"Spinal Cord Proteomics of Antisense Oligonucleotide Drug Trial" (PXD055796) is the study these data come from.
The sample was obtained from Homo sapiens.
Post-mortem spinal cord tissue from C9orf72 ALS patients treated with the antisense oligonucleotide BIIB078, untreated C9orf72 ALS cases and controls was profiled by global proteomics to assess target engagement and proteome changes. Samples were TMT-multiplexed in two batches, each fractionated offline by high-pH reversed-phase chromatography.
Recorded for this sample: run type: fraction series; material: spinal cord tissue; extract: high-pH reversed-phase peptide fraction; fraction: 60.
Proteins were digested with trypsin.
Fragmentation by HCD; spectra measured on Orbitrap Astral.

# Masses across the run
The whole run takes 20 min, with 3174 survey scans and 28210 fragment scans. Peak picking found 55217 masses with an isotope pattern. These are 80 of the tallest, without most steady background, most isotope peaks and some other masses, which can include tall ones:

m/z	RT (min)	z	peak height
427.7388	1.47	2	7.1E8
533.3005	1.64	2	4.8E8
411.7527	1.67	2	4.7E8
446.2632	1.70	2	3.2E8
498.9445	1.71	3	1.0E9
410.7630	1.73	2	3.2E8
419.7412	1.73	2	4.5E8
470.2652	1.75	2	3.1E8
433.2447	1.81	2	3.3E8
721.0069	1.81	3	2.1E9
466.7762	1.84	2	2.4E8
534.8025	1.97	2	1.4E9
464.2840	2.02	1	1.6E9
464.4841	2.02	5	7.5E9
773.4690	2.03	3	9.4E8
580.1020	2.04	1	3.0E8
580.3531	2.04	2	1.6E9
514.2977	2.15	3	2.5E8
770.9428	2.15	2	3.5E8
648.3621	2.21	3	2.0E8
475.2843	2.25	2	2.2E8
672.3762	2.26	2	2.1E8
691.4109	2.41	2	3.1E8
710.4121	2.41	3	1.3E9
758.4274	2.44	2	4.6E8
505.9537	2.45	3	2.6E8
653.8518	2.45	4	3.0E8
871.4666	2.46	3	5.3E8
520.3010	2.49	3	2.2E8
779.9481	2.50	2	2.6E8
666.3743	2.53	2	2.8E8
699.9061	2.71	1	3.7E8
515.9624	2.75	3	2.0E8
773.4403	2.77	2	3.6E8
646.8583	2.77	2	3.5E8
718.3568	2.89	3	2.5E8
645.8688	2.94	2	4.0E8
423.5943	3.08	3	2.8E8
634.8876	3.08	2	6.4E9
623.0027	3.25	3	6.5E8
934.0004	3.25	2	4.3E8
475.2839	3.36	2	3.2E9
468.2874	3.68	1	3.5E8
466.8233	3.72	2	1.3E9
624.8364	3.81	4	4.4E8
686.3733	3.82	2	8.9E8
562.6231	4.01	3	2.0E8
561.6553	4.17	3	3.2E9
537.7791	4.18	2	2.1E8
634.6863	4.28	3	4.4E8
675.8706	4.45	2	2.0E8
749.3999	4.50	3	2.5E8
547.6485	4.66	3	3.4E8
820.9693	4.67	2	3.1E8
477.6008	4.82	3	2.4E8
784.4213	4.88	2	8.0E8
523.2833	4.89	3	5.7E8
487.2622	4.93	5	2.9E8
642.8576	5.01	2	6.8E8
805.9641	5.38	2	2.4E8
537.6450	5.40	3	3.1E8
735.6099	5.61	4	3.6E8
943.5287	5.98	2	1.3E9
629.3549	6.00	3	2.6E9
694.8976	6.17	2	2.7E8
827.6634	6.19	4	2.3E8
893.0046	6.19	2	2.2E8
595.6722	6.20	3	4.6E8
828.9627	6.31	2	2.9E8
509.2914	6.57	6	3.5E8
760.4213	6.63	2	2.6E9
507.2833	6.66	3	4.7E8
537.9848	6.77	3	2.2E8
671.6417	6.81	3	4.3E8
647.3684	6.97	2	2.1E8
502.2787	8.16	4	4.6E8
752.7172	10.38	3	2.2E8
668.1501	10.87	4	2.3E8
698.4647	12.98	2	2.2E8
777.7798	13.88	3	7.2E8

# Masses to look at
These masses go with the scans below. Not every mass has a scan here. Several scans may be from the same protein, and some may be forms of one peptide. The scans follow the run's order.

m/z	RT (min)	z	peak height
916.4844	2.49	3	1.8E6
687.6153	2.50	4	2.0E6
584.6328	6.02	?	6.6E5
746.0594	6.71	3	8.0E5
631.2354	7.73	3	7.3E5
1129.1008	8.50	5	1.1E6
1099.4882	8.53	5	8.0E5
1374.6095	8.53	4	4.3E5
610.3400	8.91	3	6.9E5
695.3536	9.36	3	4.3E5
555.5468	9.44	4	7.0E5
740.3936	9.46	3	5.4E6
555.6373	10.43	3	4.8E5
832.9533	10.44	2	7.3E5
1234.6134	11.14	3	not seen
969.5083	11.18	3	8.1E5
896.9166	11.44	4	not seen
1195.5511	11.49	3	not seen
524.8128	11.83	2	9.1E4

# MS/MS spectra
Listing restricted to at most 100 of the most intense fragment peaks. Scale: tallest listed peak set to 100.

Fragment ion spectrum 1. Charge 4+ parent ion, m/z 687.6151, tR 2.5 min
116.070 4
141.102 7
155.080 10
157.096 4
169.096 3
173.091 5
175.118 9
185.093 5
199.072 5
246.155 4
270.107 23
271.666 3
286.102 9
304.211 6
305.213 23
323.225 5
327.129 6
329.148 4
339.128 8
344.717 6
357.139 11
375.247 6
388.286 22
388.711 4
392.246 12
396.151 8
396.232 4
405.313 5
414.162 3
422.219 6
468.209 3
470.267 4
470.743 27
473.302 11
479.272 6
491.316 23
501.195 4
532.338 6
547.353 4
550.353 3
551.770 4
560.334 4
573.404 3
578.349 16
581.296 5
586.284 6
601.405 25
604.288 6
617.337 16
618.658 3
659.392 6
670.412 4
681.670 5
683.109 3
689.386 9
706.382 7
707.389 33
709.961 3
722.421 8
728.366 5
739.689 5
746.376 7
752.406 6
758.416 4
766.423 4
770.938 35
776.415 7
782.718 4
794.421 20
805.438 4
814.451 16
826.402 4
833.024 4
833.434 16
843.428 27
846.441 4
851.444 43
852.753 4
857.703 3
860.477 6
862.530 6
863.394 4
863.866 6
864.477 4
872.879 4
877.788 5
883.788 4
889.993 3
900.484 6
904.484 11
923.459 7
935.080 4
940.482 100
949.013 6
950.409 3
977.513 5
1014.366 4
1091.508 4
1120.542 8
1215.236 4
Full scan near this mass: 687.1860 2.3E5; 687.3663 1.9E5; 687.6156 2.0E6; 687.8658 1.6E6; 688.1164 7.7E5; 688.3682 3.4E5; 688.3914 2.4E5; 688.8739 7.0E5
Ion assignments: 175.12 is y(1); 246.16 is y(2); 617.34 is y(7); 746.38 is y(8); 843.43 is y(9); 422.22 is y(9)(2+); 940.48 is y(10); 470.74 is y(10)(2+); 722.42 is y(12)(2+); 770.94 is y(13)(2+); 814.45 is y(14)(2+); 900.48 is y(16)(2+); 949.01 is y(17)(2+); 977.51 is y(18)(2+); 392.25 is b(1); 491.32 is b(2); 578.35 is b(3); 707.39 is b(4); 794.42 is b(5); 851.44 is b(6); 1120.54 is b(9); 904.48 is b(13)(2+); 728.37 is y(8)-H2O; 826.40 is y(9)-NH3; 923.46 is y(10)-NH3; 805.44 is y(14)-H2O(2+); 473.30 is b(2)-H2O; 560.33 is b(3)-H2O; 689.39 is b(4)-H2O; 776.42 is b(5)-H2O; 833.43 is b(6)-H2O; 550.35 is a(3); 766.42 is a(5); 683.11 is precursor-H2O(4+); 141.10 is int(PA-CO); 155.08 is int(GP); 157.10 is int(GV); 169.10 is int(PA); 185.09 is int(SP); 270.11 is int(PGD); 327.13 is int(GPGD); 357.14 is int(PGDS); 468.21 is int(PPEGS); 305.21 is tag ion
Possible identities:
- [TMTpro]-SVSESGPGDSPAK[TMTpro]PPEGSAGVAR - confident

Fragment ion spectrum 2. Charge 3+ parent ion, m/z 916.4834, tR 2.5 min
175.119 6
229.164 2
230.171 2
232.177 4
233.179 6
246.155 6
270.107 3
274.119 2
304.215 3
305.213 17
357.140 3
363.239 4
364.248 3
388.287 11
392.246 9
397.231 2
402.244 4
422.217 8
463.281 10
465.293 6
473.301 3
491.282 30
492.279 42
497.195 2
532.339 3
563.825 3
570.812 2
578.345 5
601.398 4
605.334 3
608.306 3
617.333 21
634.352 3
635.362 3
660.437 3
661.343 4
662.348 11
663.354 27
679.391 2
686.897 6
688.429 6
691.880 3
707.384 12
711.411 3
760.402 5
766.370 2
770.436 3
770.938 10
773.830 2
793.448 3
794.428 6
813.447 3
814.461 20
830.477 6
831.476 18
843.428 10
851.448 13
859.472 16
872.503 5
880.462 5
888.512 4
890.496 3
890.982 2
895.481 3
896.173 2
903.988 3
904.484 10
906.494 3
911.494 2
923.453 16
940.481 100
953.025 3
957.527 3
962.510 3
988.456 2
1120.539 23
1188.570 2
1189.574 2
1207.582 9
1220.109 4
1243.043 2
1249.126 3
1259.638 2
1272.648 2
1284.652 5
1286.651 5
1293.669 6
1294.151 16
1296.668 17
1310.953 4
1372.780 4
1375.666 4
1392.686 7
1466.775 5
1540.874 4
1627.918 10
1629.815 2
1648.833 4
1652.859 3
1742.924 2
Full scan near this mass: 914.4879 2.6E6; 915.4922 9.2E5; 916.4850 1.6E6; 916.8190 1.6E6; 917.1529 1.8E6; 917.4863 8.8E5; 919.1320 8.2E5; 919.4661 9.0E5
Same neutral mass as scan 1, at another charge and at about the same time. The peaks in common include scan 1's y(1), y(2), y(7), y(9), y(9)(2+), y(10), y(13)(2+) and y(14)(2+).
Ion assignments: 175.12 is y(1); 246.16 is y(2); 402.24 is y(4); 617.33 is y(7); 843.43 is y(9); 422.22 is y(9)(2+); 940.48 is y(10); 1372.78 is y(11); 686.90 is y(11)(2+); 1540.87 is y(13); 770.94 is y(13)(2+); 1627.92 is y(14); 814.46 is y(14)(2+); 1742.92 is y(15); 392.25 is b(1); 578.35 is b(3); 707.38 is b(4); 794.43 is b(5); 851.45 is b(6); 1120.54 is b(9); 1207.58 is b(10); 1375.67 is b(12); 904.48 is b(13)(2+); 953.03 is b(14)(2+); 923.45 is y(10)-NH3; 473.30 is b(2)-H2O; 1189.57 is b(10)-H2O; 895.48 is b(13)-H2O(2+); 364.25 is a(1); 679.39 is a(4); 270.11 is int(PGD); 357.14 is int(PGDS); 601.40 is int(PAK[TMTpro]); 688.43 is int(SPAK[TMTpro]); 305.21 is tag ion
Possible identities:
- [TMTpro]-SVSESGPGDSPAK[TMTpro]PPEGSAGVAR - confident

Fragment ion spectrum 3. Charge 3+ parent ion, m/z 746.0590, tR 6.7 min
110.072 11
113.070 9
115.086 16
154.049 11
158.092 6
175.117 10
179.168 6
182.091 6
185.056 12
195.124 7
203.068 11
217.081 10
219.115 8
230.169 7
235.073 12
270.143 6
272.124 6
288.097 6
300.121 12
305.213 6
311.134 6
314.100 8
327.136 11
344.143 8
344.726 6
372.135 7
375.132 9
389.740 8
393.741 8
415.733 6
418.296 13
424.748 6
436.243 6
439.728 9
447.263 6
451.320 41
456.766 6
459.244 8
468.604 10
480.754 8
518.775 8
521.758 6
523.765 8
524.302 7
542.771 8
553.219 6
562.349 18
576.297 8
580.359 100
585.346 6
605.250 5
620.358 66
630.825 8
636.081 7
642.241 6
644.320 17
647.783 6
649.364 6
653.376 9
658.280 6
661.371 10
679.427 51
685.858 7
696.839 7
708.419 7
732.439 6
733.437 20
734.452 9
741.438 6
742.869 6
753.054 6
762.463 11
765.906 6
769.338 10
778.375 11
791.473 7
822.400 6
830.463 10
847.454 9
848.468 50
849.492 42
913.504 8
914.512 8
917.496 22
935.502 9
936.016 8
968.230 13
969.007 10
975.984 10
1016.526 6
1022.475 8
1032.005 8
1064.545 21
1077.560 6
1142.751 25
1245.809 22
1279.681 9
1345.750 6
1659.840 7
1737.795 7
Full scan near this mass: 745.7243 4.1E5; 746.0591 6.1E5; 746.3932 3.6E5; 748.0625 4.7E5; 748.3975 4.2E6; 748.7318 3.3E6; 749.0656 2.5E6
Ion assignments: 451.32 is y(1); 580.36 is y(2); 679.43 is y(3); 913.50 is y(5); 418.30 is b(1); 620.36 is b(3); 733.44 is b(4); 848.47 is b(5); 935.50 is b(6); 1064.55 is b(7); 778.38 is b(11)(2+); 562.35 is y(2)-H2O; 762.46 is y(4)-CH4SO; 742.87 is y(10)-NH3(2+); 830.46 is b(5)-H2O; 917.50 is b(6)-H2O; 344.14 is int(DLD); 305.21 is tag ion; 914.51 is y(5) 13C
Possible identities:
- [TMTpro]-LSDLDSETRSM[Oxidation]VEK[TMTpro] as its M+2 isotope - probable

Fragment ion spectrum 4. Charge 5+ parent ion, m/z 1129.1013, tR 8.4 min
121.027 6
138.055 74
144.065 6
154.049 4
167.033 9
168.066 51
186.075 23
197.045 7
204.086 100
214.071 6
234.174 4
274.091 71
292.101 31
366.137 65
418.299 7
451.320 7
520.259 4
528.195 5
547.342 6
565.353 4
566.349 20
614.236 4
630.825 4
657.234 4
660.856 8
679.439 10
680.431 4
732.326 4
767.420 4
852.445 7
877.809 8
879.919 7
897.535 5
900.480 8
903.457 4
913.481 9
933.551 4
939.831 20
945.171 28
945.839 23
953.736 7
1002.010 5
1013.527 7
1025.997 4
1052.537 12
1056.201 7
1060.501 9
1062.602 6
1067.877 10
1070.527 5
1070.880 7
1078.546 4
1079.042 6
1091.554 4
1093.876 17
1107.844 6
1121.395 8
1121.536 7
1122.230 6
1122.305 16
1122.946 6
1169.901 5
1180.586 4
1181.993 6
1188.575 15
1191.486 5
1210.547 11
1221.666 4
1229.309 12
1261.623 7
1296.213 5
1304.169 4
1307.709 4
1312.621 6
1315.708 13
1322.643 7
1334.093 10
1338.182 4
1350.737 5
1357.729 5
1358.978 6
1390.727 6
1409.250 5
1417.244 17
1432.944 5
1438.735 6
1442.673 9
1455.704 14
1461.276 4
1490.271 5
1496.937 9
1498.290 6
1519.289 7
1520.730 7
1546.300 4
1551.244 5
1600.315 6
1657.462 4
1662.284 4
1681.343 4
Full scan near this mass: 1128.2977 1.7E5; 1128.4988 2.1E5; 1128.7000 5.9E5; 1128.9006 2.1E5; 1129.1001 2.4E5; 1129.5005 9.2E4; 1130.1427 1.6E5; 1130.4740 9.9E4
Ion assignments: 451.32 is y(1); 566.35 is y(2); 679.44 is y(3); 897.54 is y(5); 547.34 is b(2); 1062.60 is b(6); 138.06 is oxonium HexNAc fragment; 144.07 is oxonium HexNAc fragment; 168.07 is oxonium HexNAc-2H2O; 186.08 is oxonium HexNAc-H2O; 204.09 is oxonium HexNAc; 366.14 is oxonium HexHexNAc; 528.20 is oxonium Hex2HexNAc; 945.17 is Y1(3+); 1315.71 is Y0(2+); 1417.24 is Y1(2+); 1490.27 is Y1+Fuc(2+)
Possible identities:
- [TMTpro]-ELHHLQEQNVSNAFLDK[TMTpro] carrying about 3010 Da of N-glycan of unsettled composition, taking the precursor as the M+1 isotope peak - probable

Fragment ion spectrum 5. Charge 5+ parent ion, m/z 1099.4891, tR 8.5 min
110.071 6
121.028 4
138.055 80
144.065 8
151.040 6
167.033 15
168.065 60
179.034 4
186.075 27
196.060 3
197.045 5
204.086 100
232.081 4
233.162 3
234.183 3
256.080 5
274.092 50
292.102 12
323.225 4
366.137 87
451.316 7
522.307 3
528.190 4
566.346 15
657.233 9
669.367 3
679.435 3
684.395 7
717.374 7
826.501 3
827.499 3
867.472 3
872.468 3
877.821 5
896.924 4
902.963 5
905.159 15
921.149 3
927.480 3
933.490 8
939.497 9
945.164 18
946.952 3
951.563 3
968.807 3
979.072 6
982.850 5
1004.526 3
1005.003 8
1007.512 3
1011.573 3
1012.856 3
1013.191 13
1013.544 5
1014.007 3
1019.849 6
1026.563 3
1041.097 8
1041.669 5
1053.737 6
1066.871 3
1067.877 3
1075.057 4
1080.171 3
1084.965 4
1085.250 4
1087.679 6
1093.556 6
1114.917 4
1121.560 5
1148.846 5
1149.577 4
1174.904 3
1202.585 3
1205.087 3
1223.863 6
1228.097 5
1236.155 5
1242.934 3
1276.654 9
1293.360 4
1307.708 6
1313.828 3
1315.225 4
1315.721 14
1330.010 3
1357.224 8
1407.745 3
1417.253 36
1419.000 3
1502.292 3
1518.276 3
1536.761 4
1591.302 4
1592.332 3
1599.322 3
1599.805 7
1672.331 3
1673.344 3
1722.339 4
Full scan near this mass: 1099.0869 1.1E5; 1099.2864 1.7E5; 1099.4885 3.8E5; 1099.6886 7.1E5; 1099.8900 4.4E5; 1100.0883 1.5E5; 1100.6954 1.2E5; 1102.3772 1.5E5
Ion assignments: 451.32 is y(1); 566.35 is y(2); 679.44 is y(3); 826.50 is y(4); 1011.57 is y(6); 684.40 is b(3); 717.37 is b(9)(2+); 902.96 is b(13)(2+); 138.06 is oxonium HexNAc fragment; 144.07 is oxonium HexNAc fragment; 168.07 is oxonium HexNAc-2H2O; 186.08 is oxonium HexNAc-H2O; 204.09 is oxonium HexNAc; 274.09 is oxonium NeuAc-H2O; 292.10 is oxonium NeuAc; 366.14 is oxonium HexHexNAc; 528.19 is oxonium Hex2HexNAc; 657.23 is oxonium HexHexNAcNeuAc; 945.16 is Y1(3+); 1012.86 is Y2(3+); 1066.87 is Y3(3+); 1174.90 is Y5(3+); 1315.72 is Y0(2+); 1417.25 is Y1(2+); 1599.81 is Y3(2+); 110.07 is imm. H; 827.50 is y(4) 13C; 1013.19 is Y2(3+) 13C
Possible identities:
- [TMTpro]-ELHHLQEQN[Glycan:HexNAc5Hex6NeuAc3]VSNAFLDK[TMTpro] as its M+2 isotope - probable

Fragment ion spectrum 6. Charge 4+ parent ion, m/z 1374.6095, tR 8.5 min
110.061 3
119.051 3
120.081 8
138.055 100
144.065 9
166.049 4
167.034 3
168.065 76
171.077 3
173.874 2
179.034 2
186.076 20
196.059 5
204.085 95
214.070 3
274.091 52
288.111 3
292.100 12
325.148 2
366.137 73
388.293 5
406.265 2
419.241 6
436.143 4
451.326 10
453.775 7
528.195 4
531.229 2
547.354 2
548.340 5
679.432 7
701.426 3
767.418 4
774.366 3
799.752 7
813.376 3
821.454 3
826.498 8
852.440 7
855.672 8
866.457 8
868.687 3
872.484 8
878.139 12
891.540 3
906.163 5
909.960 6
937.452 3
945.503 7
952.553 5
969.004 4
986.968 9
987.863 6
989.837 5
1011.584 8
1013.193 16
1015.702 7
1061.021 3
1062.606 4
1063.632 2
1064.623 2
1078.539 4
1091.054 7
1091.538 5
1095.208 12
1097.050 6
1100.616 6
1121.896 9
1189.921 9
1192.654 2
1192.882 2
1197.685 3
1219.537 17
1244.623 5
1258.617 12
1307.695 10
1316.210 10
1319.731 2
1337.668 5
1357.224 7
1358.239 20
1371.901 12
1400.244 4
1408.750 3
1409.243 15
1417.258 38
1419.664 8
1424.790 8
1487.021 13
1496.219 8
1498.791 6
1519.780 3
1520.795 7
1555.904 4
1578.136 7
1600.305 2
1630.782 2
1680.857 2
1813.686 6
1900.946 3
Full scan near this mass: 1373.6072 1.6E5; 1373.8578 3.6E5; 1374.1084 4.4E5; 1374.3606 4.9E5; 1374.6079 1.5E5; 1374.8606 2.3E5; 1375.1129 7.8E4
Ion assignments: 451.33 is y(1); 679.43 is y(3); 826.50 is y(4); 1011.58 is y(6); 1197.69 is y(8); 821.45 is b(4); 1062.61 is b(6); 548.34 is y(2)-H2O; 406.27 is a(1); 138.06 is oxonium HexNAc fragment; 144.07 is oxonium HexNAc fragment; 168.07 is oxonium HexNAc-2H2O; 186.08 is oxonium HexNAc-H2O; 204.09 is oxonium HexNAc; 366.14 is oxonium HexHexNAc; 528.20 is oxonium Hex2HexNAc; 1417.26 is Y1(2+); 1680.86 is Y4(2+); 120.08 is imm. F
Possible identities:
- [TMTpro]-ELHHLQEQNVSNAFLDK[TMTpro] with an N-glycan of about 2864 Da, composition not settled, taking the precursor as the M+1 isotope peak - probable

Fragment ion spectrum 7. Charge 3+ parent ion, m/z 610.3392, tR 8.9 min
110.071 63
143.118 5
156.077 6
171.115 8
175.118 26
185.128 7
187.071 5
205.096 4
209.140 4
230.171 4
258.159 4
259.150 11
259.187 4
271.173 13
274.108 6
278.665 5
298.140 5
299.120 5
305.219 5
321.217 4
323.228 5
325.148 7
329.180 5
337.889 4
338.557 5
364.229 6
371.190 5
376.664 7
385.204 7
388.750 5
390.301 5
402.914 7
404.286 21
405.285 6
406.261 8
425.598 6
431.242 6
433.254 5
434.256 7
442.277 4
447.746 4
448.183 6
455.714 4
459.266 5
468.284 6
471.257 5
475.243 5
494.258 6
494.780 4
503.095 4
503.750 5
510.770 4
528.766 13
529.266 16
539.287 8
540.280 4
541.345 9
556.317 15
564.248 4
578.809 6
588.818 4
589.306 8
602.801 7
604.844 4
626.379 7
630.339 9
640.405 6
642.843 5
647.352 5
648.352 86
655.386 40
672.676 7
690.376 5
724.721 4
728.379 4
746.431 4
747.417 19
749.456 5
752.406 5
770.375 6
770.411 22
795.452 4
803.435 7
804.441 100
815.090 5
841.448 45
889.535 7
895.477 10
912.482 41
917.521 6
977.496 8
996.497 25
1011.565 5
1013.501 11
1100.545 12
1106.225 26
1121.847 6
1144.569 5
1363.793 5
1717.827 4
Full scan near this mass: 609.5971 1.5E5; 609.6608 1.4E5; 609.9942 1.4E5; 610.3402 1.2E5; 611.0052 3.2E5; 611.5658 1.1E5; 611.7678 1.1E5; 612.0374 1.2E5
Ion assignments: 175.12 is y(1); 556.32 is y(5); 278.67 is y(5)(2+); 655.39 is y(6); 770.41 is y(7); 841.45 is y(8); 912.48 is y(9); 434.26 is b(1); 648.35 is b(3); 747.42 is b(4); 804.44 is b(5); 917.52 is b(6); 539.29 is y(5)-NH3; 752.41 is y(7)-H2O; 447.75 is y(9)-H2O(2+); 630.34 is b(3)-H2O; 406.26 is a(1); 185.13 is int(LA); 187.07 is int(AD); 371.19 is int(VDVG); 385.20 is int(DVGL)
Possible identities:
- [TMTpro]-EVDVGLAADVGT[Dehydrated]LQR - probable

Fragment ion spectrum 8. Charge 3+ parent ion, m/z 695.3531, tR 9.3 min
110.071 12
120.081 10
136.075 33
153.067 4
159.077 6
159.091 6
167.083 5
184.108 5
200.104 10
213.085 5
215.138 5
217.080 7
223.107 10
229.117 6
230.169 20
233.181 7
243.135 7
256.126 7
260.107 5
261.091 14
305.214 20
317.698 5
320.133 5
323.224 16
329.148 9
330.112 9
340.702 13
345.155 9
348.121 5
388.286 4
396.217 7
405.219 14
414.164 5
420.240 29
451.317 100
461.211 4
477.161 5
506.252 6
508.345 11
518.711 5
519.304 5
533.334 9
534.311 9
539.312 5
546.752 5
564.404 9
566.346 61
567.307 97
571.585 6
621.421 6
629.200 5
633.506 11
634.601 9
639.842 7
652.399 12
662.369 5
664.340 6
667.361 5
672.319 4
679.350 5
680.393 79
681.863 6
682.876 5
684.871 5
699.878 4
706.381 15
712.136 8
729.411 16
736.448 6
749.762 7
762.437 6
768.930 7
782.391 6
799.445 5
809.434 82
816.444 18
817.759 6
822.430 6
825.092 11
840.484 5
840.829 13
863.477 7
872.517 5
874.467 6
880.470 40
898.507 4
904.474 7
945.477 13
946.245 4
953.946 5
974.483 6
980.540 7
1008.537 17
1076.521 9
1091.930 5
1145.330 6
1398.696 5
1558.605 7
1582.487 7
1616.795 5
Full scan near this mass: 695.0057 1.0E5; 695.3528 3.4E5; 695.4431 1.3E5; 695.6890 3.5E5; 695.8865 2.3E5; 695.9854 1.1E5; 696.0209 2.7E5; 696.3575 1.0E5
Ion assignments: 451.32 is y(1); 566.35 is y(2); 729.41 is y(3); 816.44 is y(4); 945.48 is y(5); 1076.52 is y(6); 420.24 is b(1); 567.31 is b(2); 680.39 is b(3); 809.43 is b(4); 880.47 is b(5); 1008.54 is b(6); 539.31 is a(2); 652.40 is a(3); 980.54 is a(6); 200.10 is int(AQ); 215.14 is int(IE-CO); 217.08 is int(ES); 243.14 is int(IE); 260.11 is int(QM); 261.09 is int(ME); 330.11 is int(MES-H2O); 348.12 is int(MES); 120.08 is imm. F; 136.08 is imm. Y; 305.21 is tag ion
Possible identities:
- [TMTpro]-DFIEAQMESYDK[TMTpro] - confident

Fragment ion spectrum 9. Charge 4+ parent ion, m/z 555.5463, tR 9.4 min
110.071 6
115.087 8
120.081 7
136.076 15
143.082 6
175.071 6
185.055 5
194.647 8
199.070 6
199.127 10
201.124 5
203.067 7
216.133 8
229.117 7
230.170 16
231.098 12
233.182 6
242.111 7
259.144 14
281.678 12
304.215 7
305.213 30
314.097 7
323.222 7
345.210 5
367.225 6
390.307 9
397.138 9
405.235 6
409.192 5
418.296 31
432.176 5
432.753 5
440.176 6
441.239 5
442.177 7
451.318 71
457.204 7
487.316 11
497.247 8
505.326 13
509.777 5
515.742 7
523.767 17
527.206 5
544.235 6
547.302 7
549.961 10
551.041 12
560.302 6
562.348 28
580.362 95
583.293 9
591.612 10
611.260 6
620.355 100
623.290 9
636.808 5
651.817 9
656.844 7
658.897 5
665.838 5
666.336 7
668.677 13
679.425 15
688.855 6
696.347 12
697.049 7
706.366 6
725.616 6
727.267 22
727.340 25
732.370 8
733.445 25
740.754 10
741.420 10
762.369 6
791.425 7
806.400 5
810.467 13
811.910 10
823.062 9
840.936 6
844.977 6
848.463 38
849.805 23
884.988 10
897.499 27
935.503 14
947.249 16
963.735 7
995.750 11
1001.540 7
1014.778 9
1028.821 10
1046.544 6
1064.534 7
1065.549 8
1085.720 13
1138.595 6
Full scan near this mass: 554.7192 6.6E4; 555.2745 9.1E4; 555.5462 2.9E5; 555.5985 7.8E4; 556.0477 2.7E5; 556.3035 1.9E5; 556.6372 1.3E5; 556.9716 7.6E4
Ion assignments: 451.32 is y(1); 580.36 is y(2); 679.43 is y(3); 810.47 is y(4); 897.50 is y(5); 418.30 is b(1); 505.33 is b(2); 620.36 is b(3); 733.45 is b(4); 848.46 is b(5); 935.50 is b(6); 1064.53 is b(7); 562.35 is y(2)-H2O; 281.68 is y(2)-H2O(2+); 487.32 is b(2)-H2O; 1046.54 is b(7)-H2O; 696.35 is b(10)-NH3(2+); 390.31 is a(1); 551.04 is precursor-NH3(4+); 175.07 is int(SD-CO); 185.06 is int(SD-H2O); 201.12 is int(DL-CO); 203.07 is int(SD); 229.12 is int(DL); 231.10 is int(ET); 305.21 is tag ion
Possible identities:
- [TMTpro]-LSDLDSETRSMVEK[TMTpro] as its M+1 isotope - probable

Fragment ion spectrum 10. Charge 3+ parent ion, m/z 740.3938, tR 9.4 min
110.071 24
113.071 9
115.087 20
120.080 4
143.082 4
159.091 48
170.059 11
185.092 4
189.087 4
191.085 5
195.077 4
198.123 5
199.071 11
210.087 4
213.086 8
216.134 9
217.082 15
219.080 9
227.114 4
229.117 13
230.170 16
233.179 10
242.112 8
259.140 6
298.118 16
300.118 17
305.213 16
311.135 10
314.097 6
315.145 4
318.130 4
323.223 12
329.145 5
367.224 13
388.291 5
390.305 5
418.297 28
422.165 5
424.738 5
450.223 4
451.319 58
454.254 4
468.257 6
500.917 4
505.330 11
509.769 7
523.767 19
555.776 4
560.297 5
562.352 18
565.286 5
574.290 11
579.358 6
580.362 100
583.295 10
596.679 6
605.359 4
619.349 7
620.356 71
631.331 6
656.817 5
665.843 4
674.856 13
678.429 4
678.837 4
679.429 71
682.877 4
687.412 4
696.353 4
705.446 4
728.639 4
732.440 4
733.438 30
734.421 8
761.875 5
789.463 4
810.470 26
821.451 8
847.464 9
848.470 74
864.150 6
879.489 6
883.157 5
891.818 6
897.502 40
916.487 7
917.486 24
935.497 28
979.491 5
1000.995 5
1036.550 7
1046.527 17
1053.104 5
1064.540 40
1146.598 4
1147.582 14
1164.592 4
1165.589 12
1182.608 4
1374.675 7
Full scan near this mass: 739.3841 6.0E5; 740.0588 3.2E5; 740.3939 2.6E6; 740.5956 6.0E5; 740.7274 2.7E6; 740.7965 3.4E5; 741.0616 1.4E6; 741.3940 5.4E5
Ion assignments: 451.32 is y(1); 580.36 is y(2); 679.43 is y(3); 810.47 is y(4); 897.50 is y(5); 418.30 is b(1); 505.33 is b(2); 620.36 is b(3); 733.44 is b(4); 848.47 is b(5); 935.50 is b(6); 1064.54 is b(7); 1165.59 is b(8); 562.35 is y(2)-H2O; 879.49 is y(5)-H2O; 917.49 is b(6)-H2O; 1046.53 is b(7)-H2O; 1147.58 is b(8)-H2O; 696.35 is b(10)-NH3(2+); 761.88 is b(11)-NH3(2+); 390.31 is a(1); 705.45 is a(4); 1036.55 is a(7); 189.09 is int(SE-CO); 191.09 is int(SM-CO); 199.07 is int(SE-H2O); 217.08 is int(SE); 219.08 is int(SM); 229.12 is int(DL); 300.12 is int(SET-H2O); 318.13 is int(SET); 305.21 is tag ion
Possible identities:
- [TMTpro]-LSDLDSETRSMVEK[TMTpro] as its M+1 isotope - probable

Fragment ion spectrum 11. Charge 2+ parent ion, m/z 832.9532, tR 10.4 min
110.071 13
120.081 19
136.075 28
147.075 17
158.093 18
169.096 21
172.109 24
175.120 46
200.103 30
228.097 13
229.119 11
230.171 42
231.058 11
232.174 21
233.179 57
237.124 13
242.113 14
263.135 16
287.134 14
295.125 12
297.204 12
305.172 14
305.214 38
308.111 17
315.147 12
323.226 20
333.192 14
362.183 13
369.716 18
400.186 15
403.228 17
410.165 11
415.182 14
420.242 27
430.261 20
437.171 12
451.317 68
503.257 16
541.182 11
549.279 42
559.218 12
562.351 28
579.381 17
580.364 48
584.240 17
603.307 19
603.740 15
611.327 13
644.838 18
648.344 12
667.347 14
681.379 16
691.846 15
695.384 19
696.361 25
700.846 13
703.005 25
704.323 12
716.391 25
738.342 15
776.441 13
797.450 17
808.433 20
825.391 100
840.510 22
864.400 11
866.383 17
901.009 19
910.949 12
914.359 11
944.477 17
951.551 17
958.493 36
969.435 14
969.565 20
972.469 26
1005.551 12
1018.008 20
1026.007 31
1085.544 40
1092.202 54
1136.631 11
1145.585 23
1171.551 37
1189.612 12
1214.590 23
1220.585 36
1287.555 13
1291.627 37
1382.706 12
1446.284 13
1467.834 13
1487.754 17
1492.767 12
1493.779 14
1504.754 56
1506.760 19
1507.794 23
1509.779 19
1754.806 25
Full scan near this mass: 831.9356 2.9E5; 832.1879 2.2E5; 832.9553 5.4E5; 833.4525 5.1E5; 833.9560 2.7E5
Ion assignments: 451.32 is y(1); 580.36 is y(2); 840.51 is y(4); 969.57 is y(5); 420.24 is b(1); 549.28 is b(2); 696.36 is b(3); 825.39 is b(4); 972.47 is b(5); 1085.54 is b(6); 1214.59 is b(7); 562.35 is y(2)-H2O; 951.55 is y(5)-H2O; 120.08 is imm. F; 305.21 is tag ion
Possible identities:
- [TMTpro]-DEFEFLEK[TMTpro] - confident

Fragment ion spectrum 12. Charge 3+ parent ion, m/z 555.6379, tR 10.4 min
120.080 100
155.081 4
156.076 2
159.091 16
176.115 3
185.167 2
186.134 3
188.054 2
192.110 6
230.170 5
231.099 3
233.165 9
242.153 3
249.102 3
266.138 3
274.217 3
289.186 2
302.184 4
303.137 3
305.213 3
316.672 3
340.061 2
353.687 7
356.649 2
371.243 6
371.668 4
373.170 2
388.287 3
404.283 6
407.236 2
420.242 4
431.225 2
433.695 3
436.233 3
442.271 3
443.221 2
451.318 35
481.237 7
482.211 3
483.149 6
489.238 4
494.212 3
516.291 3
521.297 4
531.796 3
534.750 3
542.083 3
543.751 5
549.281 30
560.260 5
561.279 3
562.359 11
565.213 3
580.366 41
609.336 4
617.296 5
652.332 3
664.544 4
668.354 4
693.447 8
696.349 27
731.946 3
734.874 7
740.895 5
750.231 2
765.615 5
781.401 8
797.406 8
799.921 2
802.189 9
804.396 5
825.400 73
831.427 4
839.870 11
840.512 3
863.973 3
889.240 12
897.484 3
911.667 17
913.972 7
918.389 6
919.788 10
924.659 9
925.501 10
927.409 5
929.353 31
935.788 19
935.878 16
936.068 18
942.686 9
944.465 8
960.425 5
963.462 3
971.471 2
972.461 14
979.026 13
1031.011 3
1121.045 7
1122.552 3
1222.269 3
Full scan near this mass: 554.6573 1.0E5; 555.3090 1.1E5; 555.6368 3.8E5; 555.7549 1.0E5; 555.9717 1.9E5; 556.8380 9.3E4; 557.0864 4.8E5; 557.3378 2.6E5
The same neutral mass as scan 11, in a different charge state and at about the same time. Recurring here: scan 11's b(1), b(2), b(3), b(4), b(5), y(1), y(2) and y(4).
Ion assignments: 451.32 is y(1); 580.37 is y(2); 693.45 is y(3); 840.51 is y(4); 420.24 is b(1); 549.28 is b(2); 696.35 is b(3); 825.40 is b(4); 972.46 is b(5); 562.36 is y(2)-H2O; 521.30 is a(2); 668.35 is a(3); 944.47 is a(5); 120.08 is imm. F; 305.21 is tag ion
Possible identities:
- [TMTpro]-DEFEFLEK[TMTpro] - confident

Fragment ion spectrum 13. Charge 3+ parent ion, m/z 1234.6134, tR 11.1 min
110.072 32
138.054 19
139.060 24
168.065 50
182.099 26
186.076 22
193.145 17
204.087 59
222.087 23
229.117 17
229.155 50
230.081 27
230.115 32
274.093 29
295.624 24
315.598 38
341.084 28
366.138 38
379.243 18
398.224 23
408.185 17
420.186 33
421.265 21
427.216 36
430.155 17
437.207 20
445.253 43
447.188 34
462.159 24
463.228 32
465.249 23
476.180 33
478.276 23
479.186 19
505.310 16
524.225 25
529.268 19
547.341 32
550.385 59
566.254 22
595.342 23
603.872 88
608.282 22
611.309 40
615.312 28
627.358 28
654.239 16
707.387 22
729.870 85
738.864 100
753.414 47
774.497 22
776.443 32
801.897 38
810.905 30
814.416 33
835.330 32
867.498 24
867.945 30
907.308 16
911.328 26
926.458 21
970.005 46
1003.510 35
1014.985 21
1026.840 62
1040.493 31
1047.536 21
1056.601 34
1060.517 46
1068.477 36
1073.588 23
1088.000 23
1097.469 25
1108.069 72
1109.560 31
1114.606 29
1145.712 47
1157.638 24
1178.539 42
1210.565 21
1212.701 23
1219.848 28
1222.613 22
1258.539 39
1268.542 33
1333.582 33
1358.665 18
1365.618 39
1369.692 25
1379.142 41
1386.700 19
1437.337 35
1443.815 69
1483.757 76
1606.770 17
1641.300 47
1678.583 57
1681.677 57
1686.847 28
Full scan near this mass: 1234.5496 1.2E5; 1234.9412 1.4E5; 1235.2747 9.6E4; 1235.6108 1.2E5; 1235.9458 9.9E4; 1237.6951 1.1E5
Ion assignments: 445.25 is y(4); 1056.60 is y(11); 1157.64 is y(12); 1386.70 is y(15); 1483.76 is y(16); 810.91 is y(17)(2+); 1108.07 is y(23)(2+); 465.25 is b(1); 1369.69 is y(15)-NH3; 801.90 is y(17)-H2O(2+); 1178.54 is b(8)-NH3; 110.07 is imm. H
Possible identities:
- [TMTpro]-C[Carbamidomethyl]FSIDNPGYEPEVVAVHPGGDTVAIGGVDGNVR - probable

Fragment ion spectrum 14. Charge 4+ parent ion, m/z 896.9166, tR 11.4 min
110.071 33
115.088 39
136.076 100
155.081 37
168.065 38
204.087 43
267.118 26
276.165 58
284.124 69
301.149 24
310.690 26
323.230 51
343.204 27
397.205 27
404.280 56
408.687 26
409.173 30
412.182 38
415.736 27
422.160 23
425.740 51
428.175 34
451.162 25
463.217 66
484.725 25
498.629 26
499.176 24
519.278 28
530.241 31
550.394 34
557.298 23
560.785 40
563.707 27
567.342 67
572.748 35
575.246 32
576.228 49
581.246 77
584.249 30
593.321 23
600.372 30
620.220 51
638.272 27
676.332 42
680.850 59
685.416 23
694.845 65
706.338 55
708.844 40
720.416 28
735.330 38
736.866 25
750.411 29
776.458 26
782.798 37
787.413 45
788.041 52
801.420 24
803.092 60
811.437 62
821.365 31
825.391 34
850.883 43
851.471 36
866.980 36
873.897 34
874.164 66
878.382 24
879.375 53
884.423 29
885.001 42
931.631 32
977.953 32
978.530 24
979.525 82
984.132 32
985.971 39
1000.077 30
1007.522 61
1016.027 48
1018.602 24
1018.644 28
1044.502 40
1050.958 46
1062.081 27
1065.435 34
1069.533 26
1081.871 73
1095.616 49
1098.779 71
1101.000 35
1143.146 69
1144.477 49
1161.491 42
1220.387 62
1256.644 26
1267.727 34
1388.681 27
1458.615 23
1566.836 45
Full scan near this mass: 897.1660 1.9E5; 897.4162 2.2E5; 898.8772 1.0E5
Ion assignments: 276.17 is y(2); 706.34 is y(6); 821.37 is y(7); 878.38 is y(8); 1161.49 is y(11); 581.25 is y(11)(2+); 404.28 is b(1); 567.34 is b(2); 978.53 is b(6); 1144.48 is y(11)-NH3; 572.75 is y(11)-NH3(2+); 1388.68 is b(9)-NH3; 136.08 is imm. Y
Possible identities:
- [TMTpro]-VYPGEQYTYM[Oxidation]LLATEEQSPGEGDGNC[Carbamidomethyl]VTR - probable

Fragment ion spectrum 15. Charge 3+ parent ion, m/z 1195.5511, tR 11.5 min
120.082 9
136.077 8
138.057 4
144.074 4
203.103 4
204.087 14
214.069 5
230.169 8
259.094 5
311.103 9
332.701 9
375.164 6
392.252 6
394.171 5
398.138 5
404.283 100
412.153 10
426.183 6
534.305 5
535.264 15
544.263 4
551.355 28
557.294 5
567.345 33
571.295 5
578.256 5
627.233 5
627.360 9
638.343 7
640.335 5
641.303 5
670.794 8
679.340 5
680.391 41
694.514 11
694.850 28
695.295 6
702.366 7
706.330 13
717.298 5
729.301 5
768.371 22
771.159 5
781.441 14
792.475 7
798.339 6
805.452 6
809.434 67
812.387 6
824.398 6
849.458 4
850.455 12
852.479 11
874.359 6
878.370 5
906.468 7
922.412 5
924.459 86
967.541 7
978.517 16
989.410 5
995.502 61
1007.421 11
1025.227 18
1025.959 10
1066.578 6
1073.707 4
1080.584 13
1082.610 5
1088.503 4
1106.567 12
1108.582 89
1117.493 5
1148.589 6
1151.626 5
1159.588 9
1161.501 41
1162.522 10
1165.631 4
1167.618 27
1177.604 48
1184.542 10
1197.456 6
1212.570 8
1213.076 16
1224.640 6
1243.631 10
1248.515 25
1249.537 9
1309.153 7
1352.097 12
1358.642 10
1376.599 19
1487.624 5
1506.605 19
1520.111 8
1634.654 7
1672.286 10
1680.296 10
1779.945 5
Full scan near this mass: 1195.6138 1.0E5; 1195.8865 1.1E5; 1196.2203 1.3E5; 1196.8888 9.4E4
Same neutral mass as scan 14, in a different charge state and at about the same time. The peaks in common include that scan's b(1), b(2), b(6), y(6), y(8) and y(11).
Ion assignments: 535.26 is y(4); 706.33 is y(6); 878.37 is y(8); 1007.42 is y(9); 1161.50 is y(11); 1248.52 is y(12); 1376.60 is y(13); 1634.65 is y(15); 404.28 is b(1); 567.35 is b(2); 850.46 is b(5); 978.52 is b(6); 989.41 is y(9)-H2O; 1487.62 is y(14)-H2O; 1224.64 is b(8)-H2O; 412.15 is int(TYM[Oxidation]); 136.08 is imm. Y
Possible identities:
- [TMTpro]-VYPGEQYTYM[Oxidation]LLATEEQSPGEGDGNC[Carbamidomethyl]VTR - probable

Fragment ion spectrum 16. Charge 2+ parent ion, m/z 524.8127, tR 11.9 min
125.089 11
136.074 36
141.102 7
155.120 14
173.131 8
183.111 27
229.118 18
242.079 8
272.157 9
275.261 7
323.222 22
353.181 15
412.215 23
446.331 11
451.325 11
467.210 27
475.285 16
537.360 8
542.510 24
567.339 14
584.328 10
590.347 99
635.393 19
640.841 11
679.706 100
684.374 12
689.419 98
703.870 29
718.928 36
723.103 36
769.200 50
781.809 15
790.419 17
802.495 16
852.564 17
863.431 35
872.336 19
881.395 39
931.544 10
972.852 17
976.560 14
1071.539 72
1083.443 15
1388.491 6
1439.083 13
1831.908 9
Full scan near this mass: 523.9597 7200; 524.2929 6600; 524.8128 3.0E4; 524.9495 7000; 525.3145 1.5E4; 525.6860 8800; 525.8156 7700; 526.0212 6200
Ion assignments: -
Possible identities: not identified

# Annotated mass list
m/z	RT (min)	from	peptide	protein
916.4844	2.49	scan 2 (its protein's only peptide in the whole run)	[TMTpro]-SVSESGPGDSPAK[TMTpro]PPEGSAGVAR	CASKIN1 (rests on one peptide)
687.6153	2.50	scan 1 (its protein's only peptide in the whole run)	[TMTpro]-SVSESGPGDSPAK[TMTpro]PPEGSAGVAR	CASKIN1 (rests on one peptide)
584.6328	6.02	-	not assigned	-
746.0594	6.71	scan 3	[TMTpro]-LSDLDSETRSM[Oxidation]VEK[TMTpro] as its M+2 isotope	NUDC
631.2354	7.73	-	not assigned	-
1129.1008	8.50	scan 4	[TMTpro]-ELHHLQEQNVSNAFLDK[TMTpro] carrying about 3010 Da of N-glycan of unsettled composition, taking the precursor as the M+1 isotope peak	CP
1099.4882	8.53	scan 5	[TMTpro]-ELHHLQEQN[Glycan:HexNAc5Hex6NeuAc3]VSNAFLDK[TMTpro] as its M+2 isotope	CP
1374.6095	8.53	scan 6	[TMTpro]-ELHHLQEQNVSNAFLDK[TMTpro] with an N-glycan of about 2864 Da, composition not settled, taking the precursor as the M+1 isotope peak	CP
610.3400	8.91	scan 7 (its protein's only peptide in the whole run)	[TMTpro]-EVDVGLAADVGT[Dehydrated]LQR	ECH1 (rests on one peptide)
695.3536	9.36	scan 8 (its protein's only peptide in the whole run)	[TMTpro]-DFIEAQMESYDK[TMTpro]	KCNN2 (rests on one peptide)
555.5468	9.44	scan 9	[TMTpro]-LSDLDSETRSMVEK[TMTpro] as its M+1 isotope	NUDC
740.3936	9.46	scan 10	[TMTpro]-LSDLDSETRSMVEK[TMTpro] as its M+1 isotope	NUDC
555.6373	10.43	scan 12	[TMTpro]-DEFEFLEK[TMTpro]	TRIM25
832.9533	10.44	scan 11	[TMTpro]-DEFEFLEK[TMTpro]	TRIM25
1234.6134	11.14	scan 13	[TMTpro]-C[Carbamidomethyl]FSIDNPGYEPEVVAVHPGGDTVAIGGVDGNVR	WDR1
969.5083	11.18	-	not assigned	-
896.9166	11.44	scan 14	[TMTpro]-VYPGEQYTYM[Oxidation]LLATEEQSPGEGDGNC[Carbamidomethyl]VTR	CP
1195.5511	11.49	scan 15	[TMTpro]-VYPGEQYTYM[Oxidation]LLATEEQSPGEGDGNC[Carbamidomethyl]VTR	CP
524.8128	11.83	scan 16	not assigned	-

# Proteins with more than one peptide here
- Scans 4, 5, 6, 14 and 15: 2 peptides of Ceruloplasmin (CP, P00450). These scans cover residues 149-177 and 754-770 of its 1065 residues.